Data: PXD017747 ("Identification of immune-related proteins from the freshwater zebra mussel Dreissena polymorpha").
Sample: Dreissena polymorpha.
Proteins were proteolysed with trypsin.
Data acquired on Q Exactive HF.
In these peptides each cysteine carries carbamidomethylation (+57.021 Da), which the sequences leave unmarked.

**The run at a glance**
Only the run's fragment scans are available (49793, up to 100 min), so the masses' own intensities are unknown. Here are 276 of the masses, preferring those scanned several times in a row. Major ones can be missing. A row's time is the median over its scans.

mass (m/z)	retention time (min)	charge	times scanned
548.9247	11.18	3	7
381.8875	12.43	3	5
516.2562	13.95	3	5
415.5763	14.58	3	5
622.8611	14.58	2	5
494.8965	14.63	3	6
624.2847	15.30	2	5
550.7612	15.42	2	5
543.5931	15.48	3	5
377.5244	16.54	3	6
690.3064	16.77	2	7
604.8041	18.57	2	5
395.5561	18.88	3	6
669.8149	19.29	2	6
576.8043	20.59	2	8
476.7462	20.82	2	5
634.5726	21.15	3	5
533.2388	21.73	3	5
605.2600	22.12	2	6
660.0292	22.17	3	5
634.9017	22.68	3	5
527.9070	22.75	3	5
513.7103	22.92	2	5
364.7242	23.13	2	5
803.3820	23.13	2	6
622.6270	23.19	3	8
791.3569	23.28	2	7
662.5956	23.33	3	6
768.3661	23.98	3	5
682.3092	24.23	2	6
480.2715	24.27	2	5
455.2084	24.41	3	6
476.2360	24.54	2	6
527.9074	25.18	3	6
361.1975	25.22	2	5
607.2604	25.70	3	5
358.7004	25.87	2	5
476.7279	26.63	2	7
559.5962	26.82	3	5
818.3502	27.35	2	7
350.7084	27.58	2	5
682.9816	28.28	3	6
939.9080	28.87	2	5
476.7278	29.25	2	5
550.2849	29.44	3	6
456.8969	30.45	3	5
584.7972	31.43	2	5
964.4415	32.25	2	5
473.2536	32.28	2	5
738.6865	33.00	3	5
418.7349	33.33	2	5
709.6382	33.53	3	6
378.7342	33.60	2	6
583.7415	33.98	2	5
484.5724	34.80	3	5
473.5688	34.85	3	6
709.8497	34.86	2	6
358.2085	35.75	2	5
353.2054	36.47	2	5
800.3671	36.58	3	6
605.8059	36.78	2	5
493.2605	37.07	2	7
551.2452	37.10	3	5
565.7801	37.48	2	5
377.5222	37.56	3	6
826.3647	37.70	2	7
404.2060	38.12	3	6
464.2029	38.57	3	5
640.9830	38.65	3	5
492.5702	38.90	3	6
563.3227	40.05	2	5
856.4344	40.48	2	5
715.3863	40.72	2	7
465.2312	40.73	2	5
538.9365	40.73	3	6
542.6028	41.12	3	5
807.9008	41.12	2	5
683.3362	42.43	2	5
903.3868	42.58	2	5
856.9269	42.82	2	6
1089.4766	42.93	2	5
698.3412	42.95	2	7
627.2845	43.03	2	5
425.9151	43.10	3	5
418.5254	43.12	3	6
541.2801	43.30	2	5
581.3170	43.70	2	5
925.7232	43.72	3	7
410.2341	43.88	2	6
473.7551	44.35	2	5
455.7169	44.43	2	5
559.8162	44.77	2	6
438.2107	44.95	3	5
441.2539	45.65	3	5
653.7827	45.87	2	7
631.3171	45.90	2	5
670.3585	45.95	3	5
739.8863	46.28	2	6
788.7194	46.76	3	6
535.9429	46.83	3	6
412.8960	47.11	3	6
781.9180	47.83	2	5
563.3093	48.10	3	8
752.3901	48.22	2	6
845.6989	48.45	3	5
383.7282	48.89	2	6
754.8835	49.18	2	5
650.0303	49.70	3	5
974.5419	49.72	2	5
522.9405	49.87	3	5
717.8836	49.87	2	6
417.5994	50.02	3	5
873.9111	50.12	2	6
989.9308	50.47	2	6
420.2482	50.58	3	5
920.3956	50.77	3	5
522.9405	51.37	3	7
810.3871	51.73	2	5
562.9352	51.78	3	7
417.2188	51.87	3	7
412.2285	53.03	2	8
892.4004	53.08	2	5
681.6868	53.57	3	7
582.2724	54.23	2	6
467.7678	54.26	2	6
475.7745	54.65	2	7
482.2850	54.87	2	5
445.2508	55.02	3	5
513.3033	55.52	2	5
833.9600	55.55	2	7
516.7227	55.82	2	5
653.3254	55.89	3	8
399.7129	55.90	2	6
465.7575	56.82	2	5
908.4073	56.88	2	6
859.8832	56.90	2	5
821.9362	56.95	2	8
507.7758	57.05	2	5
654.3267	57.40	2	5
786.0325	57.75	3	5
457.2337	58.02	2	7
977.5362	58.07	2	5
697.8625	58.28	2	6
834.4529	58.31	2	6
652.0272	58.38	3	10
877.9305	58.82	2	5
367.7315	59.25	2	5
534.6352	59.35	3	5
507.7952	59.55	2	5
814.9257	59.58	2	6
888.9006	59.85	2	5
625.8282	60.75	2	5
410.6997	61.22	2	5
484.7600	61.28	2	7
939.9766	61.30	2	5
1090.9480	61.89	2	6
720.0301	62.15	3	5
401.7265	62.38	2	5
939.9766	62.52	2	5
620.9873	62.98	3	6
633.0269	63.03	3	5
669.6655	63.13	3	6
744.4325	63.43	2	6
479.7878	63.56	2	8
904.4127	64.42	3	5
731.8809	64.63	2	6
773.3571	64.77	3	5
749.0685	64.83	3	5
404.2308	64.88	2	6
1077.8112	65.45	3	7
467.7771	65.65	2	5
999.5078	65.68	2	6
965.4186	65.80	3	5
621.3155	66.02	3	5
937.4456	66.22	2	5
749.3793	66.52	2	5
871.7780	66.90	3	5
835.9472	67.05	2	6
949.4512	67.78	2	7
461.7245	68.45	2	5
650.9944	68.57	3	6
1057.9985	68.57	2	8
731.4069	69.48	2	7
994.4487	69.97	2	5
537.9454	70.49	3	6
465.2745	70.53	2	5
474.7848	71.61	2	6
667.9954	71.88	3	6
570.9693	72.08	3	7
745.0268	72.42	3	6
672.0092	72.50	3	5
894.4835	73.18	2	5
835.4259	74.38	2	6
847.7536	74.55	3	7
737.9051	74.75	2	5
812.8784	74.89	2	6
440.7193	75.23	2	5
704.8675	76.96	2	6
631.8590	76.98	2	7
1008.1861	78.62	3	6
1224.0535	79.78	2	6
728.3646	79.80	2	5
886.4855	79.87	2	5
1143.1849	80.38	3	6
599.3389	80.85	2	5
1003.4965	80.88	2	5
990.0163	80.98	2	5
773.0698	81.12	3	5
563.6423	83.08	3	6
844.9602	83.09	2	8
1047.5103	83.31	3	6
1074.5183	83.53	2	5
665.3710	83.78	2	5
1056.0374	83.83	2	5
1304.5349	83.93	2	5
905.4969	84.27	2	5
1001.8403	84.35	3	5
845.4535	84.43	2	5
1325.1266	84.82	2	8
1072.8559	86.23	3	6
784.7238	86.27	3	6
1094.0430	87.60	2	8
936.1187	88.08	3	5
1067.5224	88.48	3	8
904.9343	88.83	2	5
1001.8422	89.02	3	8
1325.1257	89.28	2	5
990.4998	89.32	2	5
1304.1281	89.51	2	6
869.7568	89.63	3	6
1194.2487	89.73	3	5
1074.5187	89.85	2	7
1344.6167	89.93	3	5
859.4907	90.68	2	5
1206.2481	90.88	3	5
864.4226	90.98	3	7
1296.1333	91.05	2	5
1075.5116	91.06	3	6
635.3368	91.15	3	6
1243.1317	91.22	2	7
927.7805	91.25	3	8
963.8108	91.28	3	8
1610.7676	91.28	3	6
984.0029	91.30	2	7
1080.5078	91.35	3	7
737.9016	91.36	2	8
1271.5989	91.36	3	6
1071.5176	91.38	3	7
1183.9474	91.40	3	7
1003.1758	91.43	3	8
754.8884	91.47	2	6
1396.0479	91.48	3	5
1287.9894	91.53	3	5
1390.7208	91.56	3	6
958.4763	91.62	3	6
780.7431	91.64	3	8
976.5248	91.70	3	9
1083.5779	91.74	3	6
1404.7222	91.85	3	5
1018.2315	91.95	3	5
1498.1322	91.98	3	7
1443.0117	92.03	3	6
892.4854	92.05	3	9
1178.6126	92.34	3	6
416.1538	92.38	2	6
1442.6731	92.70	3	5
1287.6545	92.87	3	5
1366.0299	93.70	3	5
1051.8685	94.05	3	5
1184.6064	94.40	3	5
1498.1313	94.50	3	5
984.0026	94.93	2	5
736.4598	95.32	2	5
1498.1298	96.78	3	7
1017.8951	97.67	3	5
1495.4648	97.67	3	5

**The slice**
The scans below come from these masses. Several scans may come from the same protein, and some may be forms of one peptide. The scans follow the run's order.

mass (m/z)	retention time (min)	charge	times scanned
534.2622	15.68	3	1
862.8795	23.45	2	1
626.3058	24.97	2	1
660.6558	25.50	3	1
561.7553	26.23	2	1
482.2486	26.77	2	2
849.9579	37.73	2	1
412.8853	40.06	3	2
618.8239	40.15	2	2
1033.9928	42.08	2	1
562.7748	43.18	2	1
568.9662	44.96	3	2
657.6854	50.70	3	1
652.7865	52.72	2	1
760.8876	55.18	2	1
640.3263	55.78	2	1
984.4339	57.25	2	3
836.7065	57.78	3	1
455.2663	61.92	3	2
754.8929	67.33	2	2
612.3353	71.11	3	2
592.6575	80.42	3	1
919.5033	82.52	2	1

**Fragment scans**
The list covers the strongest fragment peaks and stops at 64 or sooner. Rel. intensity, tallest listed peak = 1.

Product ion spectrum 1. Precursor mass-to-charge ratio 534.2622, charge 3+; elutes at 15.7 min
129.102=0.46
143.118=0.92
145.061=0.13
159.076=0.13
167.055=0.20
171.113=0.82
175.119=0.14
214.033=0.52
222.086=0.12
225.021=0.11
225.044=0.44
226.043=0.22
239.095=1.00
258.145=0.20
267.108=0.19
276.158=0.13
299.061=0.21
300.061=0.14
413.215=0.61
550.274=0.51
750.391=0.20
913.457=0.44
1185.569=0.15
Assignments: 276.16 y2, 413.22 y3, 550.27 y4, 750.39 y6, 913.46 y7, 1185.57 y10, 171.11 b2, 129.10 y1-18, 258.15 y2-18, 143.12 a2, 145.06 int(SG), 159.08 int(AS), 267.11 int(HE)
Likeliest peptide: VAASSGSQYSIHHEK
Confidence in the match: very high
From: Drebrin-like protein (DPMN_098382, A0A9D4R6M6)

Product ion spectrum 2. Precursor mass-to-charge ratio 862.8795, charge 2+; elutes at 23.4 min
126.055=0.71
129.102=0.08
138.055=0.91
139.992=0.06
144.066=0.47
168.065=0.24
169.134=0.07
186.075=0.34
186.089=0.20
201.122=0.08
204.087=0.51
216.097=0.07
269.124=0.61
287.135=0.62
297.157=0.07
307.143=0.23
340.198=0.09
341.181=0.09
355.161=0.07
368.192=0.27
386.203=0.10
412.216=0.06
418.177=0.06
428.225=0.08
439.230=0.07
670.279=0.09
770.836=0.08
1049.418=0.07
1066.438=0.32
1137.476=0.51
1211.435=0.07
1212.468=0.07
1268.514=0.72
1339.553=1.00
Assignments: 307.14 y2, 1066.44 y8, 1137.48 y9, 1268.51 y10, 1339.55 y11, 670.28 y11^2, 186.09 b2, 287.14 b3, 386.20 b4, 129.10 y1-18, 418.18 y3-17, 1049.42 y8-17, 269.12 b3-18, 368.19 b4-18, 439.23 b5-18, 201.12 int(TV), 216.10 int(NT)
Likeliest peptide: ANTVAMACERGEQCK
Confidence in the match: very high
From: NTR domain-containing protein (DPMN_172131, A0A9D4E2J1)

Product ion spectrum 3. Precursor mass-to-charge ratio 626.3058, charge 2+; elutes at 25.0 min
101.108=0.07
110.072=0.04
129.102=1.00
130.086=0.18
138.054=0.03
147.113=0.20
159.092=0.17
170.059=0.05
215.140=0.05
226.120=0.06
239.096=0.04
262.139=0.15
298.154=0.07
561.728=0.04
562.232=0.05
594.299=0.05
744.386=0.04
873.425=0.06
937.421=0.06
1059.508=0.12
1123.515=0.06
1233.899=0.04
Assignments: 147.11 y1, 262.14 y2, 937.42 y8, 1123.52 y9, 129.10 y1-18, 130.09 y1-17, 744.39 y7-64, 1059.51 y9-64, 298.15 b2-17, 101.11 a1, 159.09 immonium W
Likeliest peptide: KWENAM(+15.99)TIDK
Confidence in the match: high
From: alpha-L-fucosidase (DPMN_005268, A0A9D4MPY1)

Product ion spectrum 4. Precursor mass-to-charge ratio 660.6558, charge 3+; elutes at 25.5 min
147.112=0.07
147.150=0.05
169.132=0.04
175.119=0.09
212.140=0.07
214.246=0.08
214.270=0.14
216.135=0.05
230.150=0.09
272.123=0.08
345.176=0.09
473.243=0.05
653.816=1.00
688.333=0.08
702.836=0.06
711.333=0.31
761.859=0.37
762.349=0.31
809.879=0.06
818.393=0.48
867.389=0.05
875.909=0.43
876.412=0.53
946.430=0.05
Assignments: none
Likeliest peptide: unassigned

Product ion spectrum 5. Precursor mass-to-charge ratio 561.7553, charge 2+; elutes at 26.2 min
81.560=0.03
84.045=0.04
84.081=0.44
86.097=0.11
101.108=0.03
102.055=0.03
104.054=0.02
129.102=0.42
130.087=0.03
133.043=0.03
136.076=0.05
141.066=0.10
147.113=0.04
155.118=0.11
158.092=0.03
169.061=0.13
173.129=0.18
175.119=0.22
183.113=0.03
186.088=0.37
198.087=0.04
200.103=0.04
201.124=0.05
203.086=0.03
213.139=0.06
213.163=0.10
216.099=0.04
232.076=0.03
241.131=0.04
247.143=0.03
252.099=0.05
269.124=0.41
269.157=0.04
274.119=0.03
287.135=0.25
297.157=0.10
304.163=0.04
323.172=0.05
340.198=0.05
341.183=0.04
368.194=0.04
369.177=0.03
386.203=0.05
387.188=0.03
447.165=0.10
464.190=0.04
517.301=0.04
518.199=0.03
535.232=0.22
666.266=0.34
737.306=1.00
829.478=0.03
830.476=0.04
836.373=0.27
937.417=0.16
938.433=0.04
Compared with scan 2, the neutral mass is about 602.25 Da lighter. The peaks in common include that scan's b2, b3 and b4. Moved by the same mass: that scan's y8 to 464.19 (y3 here), y9 to 535.23 (y4 here), y10 to 666.27 (y5 here), y11 to 737.31 (y6 here).
Assignments: 175.12 y1, 304.16 y2, 464.19 y3, 535.23 y4, 666.27 y5, 737.31 y6, 836.37 y7, 937.42 y8, 186.09 b2, 287.14 b3, 386.20 b4, 447.17 y3-17, 518.20 y4-17, 169.06 b2-17, 269.12 b3-18, 368.19 b4-18, 369.18 b4-17, 158.09 a2, 173.13 int(TV-28), 183.11 int(TV-18), 198.09 int(NT-18), 201.12 int(TV), 203.09 int(AM), 216.10 int(NT), 232.08 int(AC), 274.12 int(AMA), 84.05 immonium E-18, 102.06 immonium E, 104.05 immonium M, 133.04 immonium C(cam)
Likeliest peptide: ANTVAMACER
Confidence in the match: very high
From: NTR domain-containing protein (DPMN_172131, A0A9D4E2J1)

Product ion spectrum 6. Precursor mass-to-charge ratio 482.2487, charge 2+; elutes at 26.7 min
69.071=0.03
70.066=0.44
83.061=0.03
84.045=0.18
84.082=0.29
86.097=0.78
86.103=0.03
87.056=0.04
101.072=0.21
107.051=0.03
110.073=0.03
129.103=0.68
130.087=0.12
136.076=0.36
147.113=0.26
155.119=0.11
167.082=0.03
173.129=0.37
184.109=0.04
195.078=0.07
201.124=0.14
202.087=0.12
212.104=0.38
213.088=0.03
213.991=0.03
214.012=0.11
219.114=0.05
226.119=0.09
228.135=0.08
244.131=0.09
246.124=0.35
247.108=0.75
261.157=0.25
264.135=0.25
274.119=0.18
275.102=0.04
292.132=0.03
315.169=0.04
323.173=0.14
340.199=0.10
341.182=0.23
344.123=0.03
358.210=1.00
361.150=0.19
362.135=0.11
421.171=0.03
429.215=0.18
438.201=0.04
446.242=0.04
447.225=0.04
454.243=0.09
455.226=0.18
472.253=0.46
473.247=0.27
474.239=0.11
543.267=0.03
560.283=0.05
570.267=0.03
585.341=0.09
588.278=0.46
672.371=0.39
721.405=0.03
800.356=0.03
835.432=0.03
Assignments: 147.11 y1, 261.16 y2, 358.21 y3, 472.25 y4, 585.34 y5, 672.37 y6, 835.43 y7, 292.13 b2, 129.10 y1-18, 130.09 y1-17, 244.13 y2-17, 340.20 y3-18, 341.18 y3-17, 454.24 y4-18, 455.23 y4-17, 274.12 b2-18, 275.10 b2-17, 361.15 b3-18, 362.14 b3-17, 474.24 b4-18, 588.28 b5-18, 800.36 b7-17, 101.07 a1, 264.14 a2, 473.25 precursor-18^2, 173.13 int(SI-28), 184.11 int(NP-28), 201.12 int(SI), 212.10 int(NP), 228.14 int(IN), 315.17 int(SIN), 70.07 immonium P, 84.05 immonium Q-17, 84.08 immonium K-17, 86.10 immonium L/I, 87.06 immonium N, 136.08 immonium Y
Likeliest peptide: QYSINPNK
Confidence in the match: very high
From: NTR domain-containing protein (DPMN_172131, A0A9D4E2J1)

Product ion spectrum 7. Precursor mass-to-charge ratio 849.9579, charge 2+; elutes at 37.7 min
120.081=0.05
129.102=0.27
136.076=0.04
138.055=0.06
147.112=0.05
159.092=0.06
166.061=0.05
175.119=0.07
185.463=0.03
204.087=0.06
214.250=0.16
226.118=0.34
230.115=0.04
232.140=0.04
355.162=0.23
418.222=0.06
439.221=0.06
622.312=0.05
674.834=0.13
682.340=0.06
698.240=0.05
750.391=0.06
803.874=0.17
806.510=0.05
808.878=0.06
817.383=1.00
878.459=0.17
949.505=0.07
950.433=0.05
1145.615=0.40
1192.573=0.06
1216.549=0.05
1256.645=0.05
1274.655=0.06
Assignments: 147.11 y1, 439.22 y3, 682.34 y6, 878.46 y8, 949.51 y9, 1145.62 y11, 1274.66 y12, 750.39 y14^2, 129.10 y1-18, 1256.65 y12-18, 355.16 int(PQE), 136.08 immonium Y
Likeliest peptide: AKPQEPVAPVGSVYEK
Confidence in the match: very high
From: Drebrin-like protein (DPMN_098382, A0A9D4R6M6)

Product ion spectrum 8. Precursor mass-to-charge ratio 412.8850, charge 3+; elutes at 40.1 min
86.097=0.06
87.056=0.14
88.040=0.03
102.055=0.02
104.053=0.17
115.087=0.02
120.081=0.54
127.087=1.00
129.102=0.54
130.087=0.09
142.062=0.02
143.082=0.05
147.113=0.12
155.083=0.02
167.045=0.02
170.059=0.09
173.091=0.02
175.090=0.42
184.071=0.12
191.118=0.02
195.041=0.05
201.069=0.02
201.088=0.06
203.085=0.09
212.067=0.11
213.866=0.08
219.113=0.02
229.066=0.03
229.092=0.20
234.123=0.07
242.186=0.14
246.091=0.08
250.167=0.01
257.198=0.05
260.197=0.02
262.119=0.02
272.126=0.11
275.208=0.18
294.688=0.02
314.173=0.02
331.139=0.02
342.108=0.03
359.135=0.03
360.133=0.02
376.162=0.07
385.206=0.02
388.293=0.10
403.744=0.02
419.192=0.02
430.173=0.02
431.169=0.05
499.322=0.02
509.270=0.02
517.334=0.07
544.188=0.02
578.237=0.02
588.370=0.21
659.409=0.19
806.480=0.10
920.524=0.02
Assignments: 147.11 y1, 275.21 y2, 388.29 y3, 517.33 y4, 588.37 y5, 294.69 y5^2, 659.41 y6, 806.48 y7, 403.74 y7^2, 920.52 y8, 203.09 b2, 431.17 b4, 578.24 b5, 129.10 y1-18, 130.09 y1-17, 257.20 y2-18, 499.32 y4-18, 250.17 y4-18^2, 509.27 y9-17^2, 175.09 a2, 115.09 int(AA-28), 143.08 int(AA), 173.09 int(AE-28), 191.12 int(FA-28), 201.09 int(AE), 219.11 int(FA), 229.09 int(NN), 234.12 int(NF-28), 242.19 int(LK), 246.09 int(MN), 262.12 int(NF), 272.13 int(AAE), 314.17 int(AEL), 360.13 int(MNN), 376.16 int(NNF), 385.21 int(AAEL), 419.19 int(FAAE), 86.10 immonium L/I, 87.06 immonium N, 102.06 immonium E, 104.05 immonium M, 120.08 immonium F
Likeliest peptide: AMNNFAAELKK
Confidence in the match: very high
From: NTR domain-containing protein (DPMN_172131, A0A9D4E2J1)

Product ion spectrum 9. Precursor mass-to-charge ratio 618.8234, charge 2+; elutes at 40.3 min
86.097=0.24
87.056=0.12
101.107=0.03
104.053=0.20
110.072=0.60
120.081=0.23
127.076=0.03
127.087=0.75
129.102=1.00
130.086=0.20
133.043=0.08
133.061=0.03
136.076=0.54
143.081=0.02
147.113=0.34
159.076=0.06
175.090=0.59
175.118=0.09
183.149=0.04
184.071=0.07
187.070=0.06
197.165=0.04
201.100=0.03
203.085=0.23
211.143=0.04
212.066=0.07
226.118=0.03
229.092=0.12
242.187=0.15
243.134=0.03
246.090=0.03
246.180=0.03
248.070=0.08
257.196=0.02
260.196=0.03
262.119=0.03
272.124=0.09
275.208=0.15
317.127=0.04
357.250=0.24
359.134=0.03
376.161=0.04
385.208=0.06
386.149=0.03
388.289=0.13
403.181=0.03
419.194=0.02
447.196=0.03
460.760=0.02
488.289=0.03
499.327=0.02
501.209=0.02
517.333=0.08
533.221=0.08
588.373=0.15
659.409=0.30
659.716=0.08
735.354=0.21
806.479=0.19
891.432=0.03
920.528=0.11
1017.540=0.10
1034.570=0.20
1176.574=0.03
The same neutral mass as scan 8, in a different charge state and at about the same time. The peaks in common include that scan's y1, y2, y3, y4, y5, y6, y7 and y8.
Assignments: 147.11 y1, 275.21 y2, 388.29 y3, 517.33 y4, 588.37 y5, 659.41 y6, 806.48 y7, 920.53 y8, 460.76 y8^2, 1034.57 y9, 203.09 b2, 317.13 b3, 129.10 y1-18, 130.09 y1-17, 257.20 y2-18, 499.33 y4-18, 1017.54 y9-17, 175.09 a2, 272.12 int(AAE), 376.16 int(NNF), 385.21 int(AAEL), 419.19 int(FAAE), 447.20 int(NNFA), 86.10 immonium L/I, 87.06 immonium N, 101.11 immonium K, 104.05 immonium M, 120.08 immonium F
Likeliest peptide: AMNNFAAELKK
Confidence in the match: very high
From: NTR domain-containing protein (DPMN_172131, A0A9D4E2J1)

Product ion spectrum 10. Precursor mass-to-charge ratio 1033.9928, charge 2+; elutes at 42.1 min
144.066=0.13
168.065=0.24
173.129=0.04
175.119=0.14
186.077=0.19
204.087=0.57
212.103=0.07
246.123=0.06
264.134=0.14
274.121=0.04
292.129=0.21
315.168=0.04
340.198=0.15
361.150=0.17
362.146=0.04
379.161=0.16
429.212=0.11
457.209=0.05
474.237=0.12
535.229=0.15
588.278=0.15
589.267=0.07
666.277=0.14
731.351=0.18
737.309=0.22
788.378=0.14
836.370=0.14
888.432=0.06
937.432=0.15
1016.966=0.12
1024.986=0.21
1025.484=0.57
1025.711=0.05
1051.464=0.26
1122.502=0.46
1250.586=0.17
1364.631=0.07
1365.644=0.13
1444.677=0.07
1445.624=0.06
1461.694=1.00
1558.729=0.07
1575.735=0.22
Relative to scan 5, this peptide measures about 944.47 Da heavier. Shared peaks include scan 5's y1, y4, y5, y6, y7 and y8.
Assignments: 175.12 y1, 535.23 y4, 666.28 y5, 737.31 y6, 836.37 y7, 937.43 y8, 1051.46 y9, 1122.50 y10, 1250.59 y11, 1364.63 y12, 1461.69 y13, 731.35 y13^2, 1575.74 y14, 788.38 y14^2, 888.43 y16^2, 292.13 b2, 379.16 b3, 1444.68 y13-17, 274.12 b2-18, 361.15 b3-18, 474.24 b4-18, 588.28 b5-18, 589.27 b5-17, 264.13 a2, 1024.99 precursor-18^2, 1025.48 precursor-17^2, 212.10 int(NP), 315.17 int(SIN), 340.20 int(PNK)
Likeliest peptide: QYSINPNKANTVAMACER
Confidence in the match: very high
From: NTR domain-containing protein (DPMN_172131, A0A9D4E2J1)

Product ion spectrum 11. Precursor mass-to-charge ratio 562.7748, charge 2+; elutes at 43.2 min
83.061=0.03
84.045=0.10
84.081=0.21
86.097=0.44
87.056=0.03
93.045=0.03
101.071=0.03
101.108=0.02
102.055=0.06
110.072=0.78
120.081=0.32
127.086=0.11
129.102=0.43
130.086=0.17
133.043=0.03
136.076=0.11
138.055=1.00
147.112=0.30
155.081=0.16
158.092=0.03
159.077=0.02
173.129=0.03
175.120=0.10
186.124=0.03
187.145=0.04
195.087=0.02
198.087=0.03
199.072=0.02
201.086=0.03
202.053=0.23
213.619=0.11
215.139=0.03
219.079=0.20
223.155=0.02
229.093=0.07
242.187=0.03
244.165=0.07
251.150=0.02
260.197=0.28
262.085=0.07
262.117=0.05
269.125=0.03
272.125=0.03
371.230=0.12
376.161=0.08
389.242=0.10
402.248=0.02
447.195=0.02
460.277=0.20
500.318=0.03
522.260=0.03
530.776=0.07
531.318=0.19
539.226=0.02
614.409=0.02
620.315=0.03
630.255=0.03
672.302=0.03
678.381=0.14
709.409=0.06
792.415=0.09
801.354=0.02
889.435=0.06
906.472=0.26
Assignments: 147.11 y1, 260.20 y2, 389.24 y3, 460.28 y4, 531.32 y5, 678.38 y6, 792.42 y7, 906.47 y8, 219.08 b2, 129.10 y1-18, 130.09 y1-17, 242.19 y2-18, 371.23 y3-18, 889.44 y8-17, 155.08 b2-64, 269.13 b3-64, 801.35 b8-64, 530.78 precursor-64^2, 272.13 int(AAE), 376.16 int(NNF), 447.20 int(NNFA), 84.05 immonium E-18, 84.08 immonium K-17, 86.10 immonium L/I, 87.06 immonium N, 101.11 immonium K, 102.06 immonium E, 120.08 immonium F
Likeliest peptide: AM(+15.99)NNFAAELK
Confidence in the match: very high
From: NTR domain-containing protein (DPMN_172131, A0A9D4E2J1)

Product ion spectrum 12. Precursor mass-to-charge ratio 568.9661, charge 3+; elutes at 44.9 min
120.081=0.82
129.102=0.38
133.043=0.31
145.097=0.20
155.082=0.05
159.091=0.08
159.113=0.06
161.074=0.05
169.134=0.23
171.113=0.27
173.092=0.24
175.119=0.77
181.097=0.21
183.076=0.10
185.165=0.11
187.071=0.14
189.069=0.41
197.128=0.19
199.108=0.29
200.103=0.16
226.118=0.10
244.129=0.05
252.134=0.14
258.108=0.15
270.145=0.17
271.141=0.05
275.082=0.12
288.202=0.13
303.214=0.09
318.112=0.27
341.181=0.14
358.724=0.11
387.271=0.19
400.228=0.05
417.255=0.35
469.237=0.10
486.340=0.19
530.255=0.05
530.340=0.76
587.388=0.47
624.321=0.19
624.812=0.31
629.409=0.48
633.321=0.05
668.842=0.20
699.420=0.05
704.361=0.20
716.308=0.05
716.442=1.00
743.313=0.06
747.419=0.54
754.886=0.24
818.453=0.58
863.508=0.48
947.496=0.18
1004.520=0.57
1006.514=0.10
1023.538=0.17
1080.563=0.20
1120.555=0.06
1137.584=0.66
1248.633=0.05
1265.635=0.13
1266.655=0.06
Assignments: 175.12 y1, 303.21 y2, 417.26 y3, 530.34 y4, 629.41 y5, 716.44 y6, 358.72 y6^2, 863.51 y7, 1023.54 y8, 1080.56 y9, 1137.58 y10, 1265.64 y11, 633.32 y11^2, 668.84 y12^2, 704.36 y13^2, 754.89 y14^2, 197.13 b2, 400.23 y3-17, 699.42 y6-17, 1006.51 y8-17, 1120.56 y10-17, 624.32 y11-18^2, 624.81 y11-17^2, 169.13 a2, 145.10 int(TA-28), 155.08 int(TA-18), 171.11 int(PT-28), 173.09 int(TA), 181.10 int(PT-18), 199.11 int(PT), 200.10 int(AQ), 226.12 int(TAA-18), 244.13 int(TAA), 252.13 int(PTA-18), 270.15 int(PTA), 271.14 int(AAQ), 275.08 int(GGC), 341.18 int(PTAA), 469.24 int(PTAAQ), 120.08 immonium F, 133.04 immonium C(cam)
Likeliest peptide: VPTAAQGGCFSVLNKR
Confidence in the match: very high
From: Elongation factor EFG domain-containing protein (DPMN_107684, A0A9D4QL98)

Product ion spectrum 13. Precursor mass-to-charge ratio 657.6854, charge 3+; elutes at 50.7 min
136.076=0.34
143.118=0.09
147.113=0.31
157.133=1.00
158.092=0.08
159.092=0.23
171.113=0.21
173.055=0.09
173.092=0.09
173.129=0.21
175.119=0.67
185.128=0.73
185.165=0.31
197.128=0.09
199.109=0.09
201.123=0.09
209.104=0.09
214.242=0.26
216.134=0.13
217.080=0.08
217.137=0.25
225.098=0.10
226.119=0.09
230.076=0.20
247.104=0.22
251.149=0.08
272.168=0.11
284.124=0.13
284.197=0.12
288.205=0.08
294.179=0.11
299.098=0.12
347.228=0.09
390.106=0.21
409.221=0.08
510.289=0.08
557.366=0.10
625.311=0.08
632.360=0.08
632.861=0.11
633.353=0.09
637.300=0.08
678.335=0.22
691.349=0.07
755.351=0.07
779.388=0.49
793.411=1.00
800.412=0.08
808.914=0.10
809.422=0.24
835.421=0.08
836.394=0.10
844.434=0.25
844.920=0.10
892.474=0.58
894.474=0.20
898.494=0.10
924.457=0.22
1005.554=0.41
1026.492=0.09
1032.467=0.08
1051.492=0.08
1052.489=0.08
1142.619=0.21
Assignments: 175.12 y1, 678.34 y6, 779.39 y7, 892.47 y8, 1005.55 y9, 1142.62 y10, 808.91 y15^2, 844.43 y16^2, 185.13 b2, 284.20 b3, 158.09 y1-17, 835.42 y16-18^2, 157.13 a2
Likeliest peptide: AIVATATSNHLLTSSVTER
Confidence in the match: high
From: Hemoglobinase (DPMN_087497, A0A9D4QWF3) (or a close relative)

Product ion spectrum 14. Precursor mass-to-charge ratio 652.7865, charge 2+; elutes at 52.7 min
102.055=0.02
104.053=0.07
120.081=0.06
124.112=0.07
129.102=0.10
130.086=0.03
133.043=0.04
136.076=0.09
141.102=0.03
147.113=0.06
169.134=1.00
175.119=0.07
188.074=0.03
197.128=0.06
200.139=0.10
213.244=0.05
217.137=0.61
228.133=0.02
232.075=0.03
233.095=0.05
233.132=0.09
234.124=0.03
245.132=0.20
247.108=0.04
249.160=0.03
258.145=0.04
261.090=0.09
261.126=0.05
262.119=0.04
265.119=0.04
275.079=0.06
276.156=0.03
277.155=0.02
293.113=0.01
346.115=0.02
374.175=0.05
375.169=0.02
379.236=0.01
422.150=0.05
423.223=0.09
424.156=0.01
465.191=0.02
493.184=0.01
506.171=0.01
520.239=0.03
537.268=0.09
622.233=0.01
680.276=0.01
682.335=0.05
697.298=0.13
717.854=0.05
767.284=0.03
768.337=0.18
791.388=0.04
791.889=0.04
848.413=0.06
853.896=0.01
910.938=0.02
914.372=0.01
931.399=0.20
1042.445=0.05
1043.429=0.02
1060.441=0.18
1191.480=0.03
Assignments: 147.11 y1, 276.16 y2, 423.22 y3, 537.27 y4, 697.30 y5, 768.34 y6, 931.40 y7, 1060.44 y8, 1191.48 y9, 245.13 b2, 374.18 b3, 129.10 y1-18, 130.09 y1-17, 258.15 y2-18, 520.24 y4-17, 680.28 y5-17, 914.37 y7-17, 217.14 a2, 232.08 int(AC), 233.10 int(ME-28), 234.12 int(NF-28), 261.09 int(ME), 262.12 int(NF), 265.12 int(EY-28), 275.08 int(CN), 293.11 int(EY), 346.12 int(ACN), 422.15 int(CNF), 424.16 int(MEY), 493.18 int(ACNF), 102.06 immonium E, 104.05 immonium M, 120.08 immonium F, 133.04 immonium C(cam), 136.08 immonium Y
Likeliest peptide: LMEYACNFEK
Confidence in the match: very high
From: NTR domain-containing protein (DPMN_172131, A0A9D4E2J1)

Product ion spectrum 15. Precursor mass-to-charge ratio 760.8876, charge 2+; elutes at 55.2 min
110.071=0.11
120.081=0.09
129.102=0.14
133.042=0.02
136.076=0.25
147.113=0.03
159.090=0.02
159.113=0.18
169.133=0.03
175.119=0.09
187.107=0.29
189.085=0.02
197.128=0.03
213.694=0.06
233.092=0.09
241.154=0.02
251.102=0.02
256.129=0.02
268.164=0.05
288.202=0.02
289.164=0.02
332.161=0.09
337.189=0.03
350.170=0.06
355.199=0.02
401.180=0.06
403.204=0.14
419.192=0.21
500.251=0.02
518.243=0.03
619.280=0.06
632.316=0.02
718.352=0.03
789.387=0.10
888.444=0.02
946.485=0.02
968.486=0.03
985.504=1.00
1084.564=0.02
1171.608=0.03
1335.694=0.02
Assignments: 175.12 y1, 289.16 y3, 403.20 y4, 619.28 y6, 718.35 y7, 789.39 y8, 888.44 y9, 985.50 y10, 1084.56 y11, 1171.61 y12, 187.11 b2, 350.17 b3, 968.49 y10-17, 332.16 b3-18, 419.19 b4-18, 159.11 a2, 169.13 int(VP-28), 197.13 int(VP), 233.09 int(YS-18), 251.10 int(YS), 268.16 int(PVA), 136.08 immonium Y
Likeliest peptide: SVYSVPVAVTDNGGR
Confidence in the match: very high
From: Uncharacterized protein (DPMN_104299, A0A9D4H7G7)

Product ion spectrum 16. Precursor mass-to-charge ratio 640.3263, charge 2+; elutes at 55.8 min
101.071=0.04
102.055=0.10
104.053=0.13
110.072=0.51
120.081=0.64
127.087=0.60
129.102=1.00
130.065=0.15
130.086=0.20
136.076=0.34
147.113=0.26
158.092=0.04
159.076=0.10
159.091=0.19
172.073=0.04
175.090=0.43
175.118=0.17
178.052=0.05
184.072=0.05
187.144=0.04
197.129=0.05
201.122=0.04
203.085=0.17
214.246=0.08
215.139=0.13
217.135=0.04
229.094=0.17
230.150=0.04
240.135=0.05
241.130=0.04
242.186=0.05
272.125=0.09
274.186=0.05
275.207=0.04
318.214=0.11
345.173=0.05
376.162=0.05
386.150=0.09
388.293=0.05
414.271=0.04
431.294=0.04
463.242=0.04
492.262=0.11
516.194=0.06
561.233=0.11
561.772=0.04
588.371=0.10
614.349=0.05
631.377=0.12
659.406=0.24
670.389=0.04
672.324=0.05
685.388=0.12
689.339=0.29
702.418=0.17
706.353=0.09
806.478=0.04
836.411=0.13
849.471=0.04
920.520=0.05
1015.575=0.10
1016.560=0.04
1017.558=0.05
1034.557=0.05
Relative to scan 8, this peptide measures about 43.00 Da heavier. Shared peaks include scan 8's y1, y2, y3, y5, y6, y7 and y8.
Assignments: 147.11 y1, 275.21 y2, 388.29 y3, 588.37 y5, 659.41 y6, 806.48 y7, 920.52 y8, 1034.56 y9, 129.10 y1-18, 130.09 y1-17, 1016.56 y9-18, 272.13 int(AAE), 376.16 int(NNF), 102.06 immonium E, 104.05 immonium M, 120.08 immonium F, 1017.56 y9-18 13C
Likeliest peptide: (+43.01)-AMNNFAAELKK
Confidence in the match: low
Alternatives: AMNNFAAELK(+43.01)K, very low
From: NTR domain-containing protein (DPMN_172131, A0A9D4E2J1), if the peptide is right

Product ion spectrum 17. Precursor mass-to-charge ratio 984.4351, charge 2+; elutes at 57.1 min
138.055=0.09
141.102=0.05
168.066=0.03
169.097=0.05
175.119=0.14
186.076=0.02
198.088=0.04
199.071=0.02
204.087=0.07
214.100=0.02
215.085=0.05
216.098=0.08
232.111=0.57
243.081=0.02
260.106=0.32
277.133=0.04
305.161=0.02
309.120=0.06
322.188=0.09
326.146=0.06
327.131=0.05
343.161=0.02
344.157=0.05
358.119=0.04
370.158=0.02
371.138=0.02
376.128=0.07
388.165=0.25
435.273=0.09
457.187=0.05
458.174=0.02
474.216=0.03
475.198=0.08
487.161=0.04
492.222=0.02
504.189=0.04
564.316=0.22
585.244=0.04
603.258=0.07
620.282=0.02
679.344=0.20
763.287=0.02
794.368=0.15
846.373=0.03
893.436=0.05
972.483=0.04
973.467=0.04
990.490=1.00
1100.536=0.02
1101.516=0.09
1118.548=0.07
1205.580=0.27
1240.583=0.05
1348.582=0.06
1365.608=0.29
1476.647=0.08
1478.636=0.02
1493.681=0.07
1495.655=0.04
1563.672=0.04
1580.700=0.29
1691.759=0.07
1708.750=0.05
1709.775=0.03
Assignments: 175.12 y1, 322.19 y2, 435.27 y3, 564.32 y4, 679.34 y5, 794.37 y6, 893.44 y7, 990.49 y8, 1118.55 y9, 1205.58 y10, 1365.61 y11, 1493.68 y12, 1580.70 y13, 1708.75 y14, 260.11 b2, 388.17 b3, 475.20 b4, 603.26 b5, 763.29 b6, 305.16 y2-17, 972.48 y8-18, 973.47 y8-17, 1100.54 y9-18, 1101.52 y9-17, 1348.58 y11-17, 1476.65 y12-17, 1563.67 y13-17, 846.37 y14-17^2, 370.16 b3-18, 371.14 b3-17, 457.19 b4-18, 458.17 b4-17, 585.24 b5-18, 232.11 a2, 198.09 int(QS-18), 216.10 int(QS), 326.15 int(QSQ-18), 344.16 int(QSQ), 358.12 int(SQC-18), 376.13 int(SQC), 504.19 int(QSQC)
Likeliest peptide: CVQSQCSQPVDDELFR
Confidence in the match: very high
From: NTR domain-containing protein (DPMN_172131, A0A9D4E2J1)

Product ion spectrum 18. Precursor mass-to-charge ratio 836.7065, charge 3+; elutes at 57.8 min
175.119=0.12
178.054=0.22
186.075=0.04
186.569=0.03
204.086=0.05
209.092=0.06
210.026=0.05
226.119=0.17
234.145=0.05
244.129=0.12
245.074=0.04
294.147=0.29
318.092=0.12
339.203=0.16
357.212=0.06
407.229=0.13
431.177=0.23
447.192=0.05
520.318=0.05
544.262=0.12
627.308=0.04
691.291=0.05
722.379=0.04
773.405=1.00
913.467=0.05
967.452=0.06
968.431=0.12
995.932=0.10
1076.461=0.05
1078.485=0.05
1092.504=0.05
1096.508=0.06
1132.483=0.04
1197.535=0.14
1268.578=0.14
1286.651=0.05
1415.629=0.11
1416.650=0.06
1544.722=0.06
Assignments: none
Likeliest peptide: no confident match

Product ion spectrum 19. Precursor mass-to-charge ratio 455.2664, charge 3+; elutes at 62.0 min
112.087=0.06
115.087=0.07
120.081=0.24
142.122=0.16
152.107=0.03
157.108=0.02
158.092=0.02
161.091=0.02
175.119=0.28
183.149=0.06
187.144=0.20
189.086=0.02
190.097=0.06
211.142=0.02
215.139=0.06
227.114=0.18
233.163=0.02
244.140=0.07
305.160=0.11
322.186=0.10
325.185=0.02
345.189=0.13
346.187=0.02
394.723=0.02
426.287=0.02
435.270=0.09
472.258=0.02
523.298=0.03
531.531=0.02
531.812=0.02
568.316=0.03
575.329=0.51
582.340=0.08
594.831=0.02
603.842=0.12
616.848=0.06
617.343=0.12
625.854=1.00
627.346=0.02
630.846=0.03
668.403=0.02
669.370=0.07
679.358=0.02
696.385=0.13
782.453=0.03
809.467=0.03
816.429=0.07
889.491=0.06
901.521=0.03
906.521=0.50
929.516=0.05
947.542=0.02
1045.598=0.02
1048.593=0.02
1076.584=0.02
Assignments: 175.12 y1, 322.19 y2, 435.27 y3, 582.34 y4, 696.39 y5, 809.47 y6, 906.52 y7, 531.81 y8^2, 575.33 y9^2, 625.85 y10^2, 215.14 b2, 668.40 b6, 782.45 b7, 929.52 b8, 157.11 y1-18, 158.09 y1-17, 305.16 y2-17, 679.36 y5-17, 889.49 y7-17, 1045.60 y8-17, 523.30 y8-17^2, 616.85 y10-18^2, 617.34 y10-17^2, 187.14 a2, 901.52 a8, 161.09 int(TS-28), 183.15 int(PI-28), 189.09 int(TS), 211.14 int(PI), 244.14 int(SR), 325.19 int(PIN), 345.19 int(TSR), 472.26 int(PINF), 112.09 immonium R-17, 120.08 immonium F
Likeliest peptide: ITSRPINFIFR
Confidence in the match: very high
From: NTR domain-containing protein (DPMN_172131, A0A9D4E2J1)

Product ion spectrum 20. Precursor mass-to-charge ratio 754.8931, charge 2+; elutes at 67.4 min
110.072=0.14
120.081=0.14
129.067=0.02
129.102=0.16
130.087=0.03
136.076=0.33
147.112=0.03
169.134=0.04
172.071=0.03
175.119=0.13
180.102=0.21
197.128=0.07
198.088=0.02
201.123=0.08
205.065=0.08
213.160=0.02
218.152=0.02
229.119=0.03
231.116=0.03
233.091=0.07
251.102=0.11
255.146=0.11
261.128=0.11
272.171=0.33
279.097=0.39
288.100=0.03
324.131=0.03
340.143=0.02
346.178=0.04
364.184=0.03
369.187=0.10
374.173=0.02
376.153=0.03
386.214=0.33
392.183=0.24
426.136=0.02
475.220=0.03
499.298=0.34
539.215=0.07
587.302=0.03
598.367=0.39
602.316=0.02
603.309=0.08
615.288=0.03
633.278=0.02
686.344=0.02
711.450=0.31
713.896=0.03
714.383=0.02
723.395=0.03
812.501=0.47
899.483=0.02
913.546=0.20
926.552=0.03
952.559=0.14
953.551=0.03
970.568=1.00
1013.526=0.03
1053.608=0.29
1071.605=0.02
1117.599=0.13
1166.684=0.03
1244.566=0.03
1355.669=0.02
Assignments: 175.12 y1, 272.17 y2, 386.21 y3, 499.30 y4, 598.37 y5, 711.45 y6, 812.50 y7, 913.55 y8, 970.57 y9, 1117.60 y10, 279.10 b2, 392.18 b3, 539.22 b4, 255.15 y2-17, 369.19 y3-17, 952.56 y9-18, 1053.61 y10-64, 1166.68 y11-64, 374.17 b3-18, 475.22 b4-64, 251.10 a2, 364.18 a3, 201.12 int(DL-28), 205.07 int(M(+15.99)G), 213.16 int(LV), 229.12 int(DL), 261.13 int(LM(+15.99)), 376.15 int(DLM(+15.99)), 136.08 immonium Y
Likeliest peptide: YDLM(+15.99)GTTLVINPR
Confidence in the match: very high
From: NTR domain-containing protein (DPMN_172131, A0A9D4E2J1)

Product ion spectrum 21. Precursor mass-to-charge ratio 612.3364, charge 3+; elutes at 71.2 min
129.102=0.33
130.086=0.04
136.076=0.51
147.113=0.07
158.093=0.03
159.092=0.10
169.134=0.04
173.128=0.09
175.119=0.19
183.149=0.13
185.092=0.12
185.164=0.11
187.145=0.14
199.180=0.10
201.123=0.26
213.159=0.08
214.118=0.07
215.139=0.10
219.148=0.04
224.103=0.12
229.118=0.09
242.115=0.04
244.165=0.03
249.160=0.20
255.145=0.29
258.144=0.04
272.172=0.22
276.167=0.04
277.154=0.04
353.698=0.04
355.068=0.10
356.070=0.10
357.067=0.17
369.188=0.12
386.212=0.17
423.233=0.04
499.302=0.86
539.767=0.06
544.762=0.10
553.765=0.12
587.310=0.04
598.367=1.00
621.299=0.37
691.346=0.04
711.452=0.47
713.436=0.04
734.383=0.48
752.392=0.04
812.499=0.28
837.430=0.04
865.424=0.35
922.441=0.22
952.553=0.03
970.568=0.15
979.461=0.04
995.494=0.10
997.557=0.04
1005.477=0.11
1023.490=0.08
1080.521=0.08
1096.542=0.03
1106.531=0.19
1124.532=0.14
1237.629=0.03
Against scan 20, this peptide measures about 326.22 Da heavier. Recurring here: scan 20's y1, y2, y3, y4, y5, y6, y7 and y9. Shifted by that mass: scan 20's b4 to 865.42 (b7 here).
Assignments: 175.12 y1, 272.17 y2, 386.21 y3, 499.30 y4, 598.37 y5, 711.45 y6, 812.50 y7, 970.57 y9, 621.30 b5, 734.38 b6, 865.42 b7, 922.44 b8, 1023.49 b9, 1124.53 b10, 1237.63 b11, 158.09 y1-17, 255.15 y2-17, 369.19 y3-17, 952.55 y9-18, 1005.48 b9-18, 1106.53 b10-18, 553.77 b10-18^2, 837.43 a7, 995.49 a9, 1096.54 a10, 185.16 int(LV-28), 187.15 int(TL-28), 201.12 int(DL-28), 213.16 int(LV), 215.14 int(TL), 229.12 int(DL), 136.08 immonium Y
Likeliest peptide: SVRYDLMGTTLVINPR
Confidence in the match: high
From: NTR domain-containing protein (DPMN_172131, A0A9D4E2J1)

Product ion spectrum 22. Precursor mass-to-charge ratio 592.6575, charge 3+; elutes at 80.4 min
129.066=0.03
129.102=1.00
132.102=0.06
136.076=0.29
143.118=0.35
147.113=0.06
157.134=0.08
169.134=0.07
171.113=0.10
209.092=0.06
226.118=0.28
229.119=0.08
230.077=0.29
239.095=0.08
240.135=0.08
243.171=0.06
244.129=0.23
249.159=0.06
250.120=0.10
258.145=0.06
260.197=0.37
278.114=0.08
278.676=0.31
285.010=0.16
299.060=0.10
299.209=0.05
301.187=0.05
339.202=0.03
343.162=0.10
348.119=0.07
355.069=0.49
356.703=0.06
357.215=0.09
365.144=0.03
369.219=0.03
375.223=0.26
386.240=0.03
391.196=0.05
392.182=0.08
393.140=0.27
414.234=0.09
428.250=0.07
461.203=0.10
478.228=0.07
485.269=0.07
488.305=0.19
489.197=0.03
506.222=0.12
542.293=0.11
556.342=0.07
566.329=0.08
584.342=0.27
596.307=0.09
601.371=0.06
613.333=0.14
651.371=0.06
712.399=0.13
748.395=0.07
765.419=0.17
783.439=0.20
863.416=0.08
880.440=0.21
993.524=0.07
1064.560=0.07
Assignments: 132.10 y1, 260.20 y2, 375.22 y3, 488.31 y4, 651.37 y5, 765.42 y6, 880.44 y7, 993.52 y8, 1064.56 y9, 171.11 b2, 299.21 b3, 428.25 b4, 485.27 b5, 584.34 b6, 712.40 b7, 356.70 b7^2, 783.44 b8, 243.17 y2-17, 357.22 y3-18, 863.42 y7-17, 566.33 b6-18, 143.12 a2, 556.34 a6, 343.16 int(LDN), 391.20 int(NYL), 392.18 int(YLD), 393.14 int(DNY), 414.23 int(KEGV), 506.22 int(LDNY), 136.08 immonium Y
Likeliest peptide: GLKEGVQALDNYLDKL
Confidence in the match: very high
From: Elongation factor EFG domain-containing protein (DPMN_107684, A0A9D4QL98)

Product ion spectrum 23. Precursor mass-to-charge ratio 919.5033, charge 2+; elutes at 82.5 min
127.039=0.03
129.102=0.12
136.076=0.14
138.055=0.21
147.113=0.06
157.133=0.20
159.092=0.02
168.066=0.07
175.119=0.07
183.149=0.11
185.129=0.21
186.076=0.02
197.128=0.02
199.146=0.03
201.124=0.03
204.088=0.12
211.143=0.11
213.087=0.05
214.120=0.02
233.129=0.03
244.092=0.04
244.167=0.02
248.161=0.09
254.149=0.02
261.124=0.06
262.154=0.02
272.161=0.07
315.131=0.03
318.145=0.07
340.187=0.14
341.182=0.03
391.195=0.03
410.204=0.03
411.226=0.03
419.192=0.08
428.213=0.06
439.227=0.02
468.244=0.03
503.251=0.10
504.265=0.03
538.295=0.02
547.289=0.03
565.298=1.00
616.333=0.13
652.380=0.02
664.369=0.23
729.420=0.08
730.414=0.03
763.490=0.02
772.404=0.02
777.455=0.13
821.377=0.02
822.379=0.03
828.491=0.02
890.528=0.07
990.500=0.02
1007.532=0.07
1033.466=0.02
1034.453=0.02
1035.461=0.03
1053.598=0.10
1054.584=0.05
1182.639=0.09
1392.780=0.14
Assignments: 147.11 y1, 248.16 y2, 411.23 y3, 468.24 y4, 565.30 y5, 664.37 y6, 777.46 y7, 890.53 y8, 1053.60 y9, 1182.64 y10, 1392.78 y12, 185.13 b2, 272.16 b3, 129.10 y1-18, 547.29 y5-18, 254.15 b3-18, 341.18 b4-18, 428.21 b5-18, 157.13 a2, 244.17 a3, 183.15 int(PL-28), 197.13 int(VP), 201.12 int(LS), 211.14 int(PL), 318.15 int(PGY), 340.19 int(PLE), 419.19 int(PGYT), 503.25 int(PLEY), 616.33 int(PLEYI), 729.42 int(PLEYII), 136.08 immonium Y
Likeliest peptide: ALSSSPLEYIIVPGYTK
Confidence in the match: very high
From: Uncharacterized protein (DPMN_104299, A0A9D4H7G7)

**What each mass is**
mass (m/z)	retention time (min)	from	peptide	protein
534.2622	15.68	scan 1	VAASSGSQYSIHHEK	Drebrin-like protein (A0A9D4R6M6)
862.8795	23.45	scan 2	ANTVAMACERGEQCK	NTR domain-containing protein (A0A9D4E2J1)
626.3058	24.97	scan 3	KWENAM(+15.99)TIDK	alpha-L-fucosidase (A0A9D4MPY1)
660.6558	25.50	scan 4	unknown	-
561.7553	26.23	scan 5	ANTVAMACER	NTR domain-containing protein (A0A9D4E2J1)
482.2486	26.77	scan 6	QYSINPNK	NTR domain-containing protein (A0A9D4E2J1)
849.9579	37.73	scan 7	AKPQEPVAPVGSVYEK	Drebrin-like protein (A0A9D4R6M6)
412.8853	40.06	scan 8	AMNNFAAELKK	NTR domain-containing protein (A0A9D4E2J1)
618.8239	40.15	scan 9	AMNNFAAELKK	NTR domain-containing protein (A0A9D4E2J1)
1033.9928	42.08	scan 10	QYSINPNKANTVAMACER	NTR domain-containing protein (A0A9D4E2J1)
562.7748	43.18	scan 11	AM(+15.99)NNFAAELK	NTR domain-containing protein (A0A9D4E2J1)
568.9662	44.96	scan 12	VPTAAQGGCFSVLNKR	Elongation factor EFG domain-containing protein (A0A9D4QL98)
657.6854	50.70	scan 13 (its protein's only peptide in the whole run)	AIVATATSNHLLTSSVTER	Hemoglobinase (A0A9D4QWF3) (or a close relative) (rests on one peptide)
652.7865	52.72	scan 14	LMEYACNFEK	NTR domain-containing protein (A0A9D4E2J1)
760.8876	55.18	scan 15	SVYSVPVAVTDNGGR	Uncharacterized protein (A0A9D4H7G7)
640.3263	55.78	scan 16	(+43.01)-AMNNFAAELKK (uncertain)	NTR domain-containing protein (A0A9D4E2J1), if the peptide is right
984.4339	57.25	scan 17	CVQSQCSQPVDDELFR	NTR domain-containing protein (A0A9D4E2J1)
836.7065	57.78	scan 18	unknown	-
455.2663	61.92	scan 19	ITSRPINFIFR	NTR domain-containing protein (A0A9D4E2J1)
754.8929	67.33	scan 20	YDLM(+15.99)GTTLVINPR	NTR domain-containing protein (A0A9D4E2J1)
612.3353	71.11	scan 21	SVRYDLMGTTLVINPR	NTR domain-containing protein (A0A9D4E2J1)
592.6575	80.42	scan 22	GLKEGVQALDNYLDKL	Elongation factor EFG domain-containing protein (A0A9D4QL98)
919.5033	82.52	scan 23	ALSSSPLEYIIVPGYTK	Uncharacterized protein (A0A9D4H7G7)

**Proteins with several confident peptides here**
- Scans 1 and 7: 2 peptides of Drebrin-like protein (DPMN_098382, A0A9D4R6M6). These scans cover residues 55-85 of its 451 residues.
- Scans 2, 5, 6, 8, 9, 10, 11, 14, 17, 19, 20 and 21: 11 peptides of NTR domain-containing protein (DPMN_172131, A0A9D4E2J1). These scans cover residues 1516-1526, 1558-1596, 1619-1628, 1708-1723 and 1731-1741 of its 1747 residues. Scan 16 may belong here too.
- Scans 12 and 22: 2 peptides of Elongation factor EFG domain-containing protein (DPMN_107684, A0A9D4QL98). These scans cover residues 19-34 and 111-126 of its 126 residues.
- Scans 15 and 23: 2 peptides of Uncharacterized protein (DPMN_104299, A0A9D4H7G7). These scans cover residues 318-332 and 484-500 of its 2440 residues.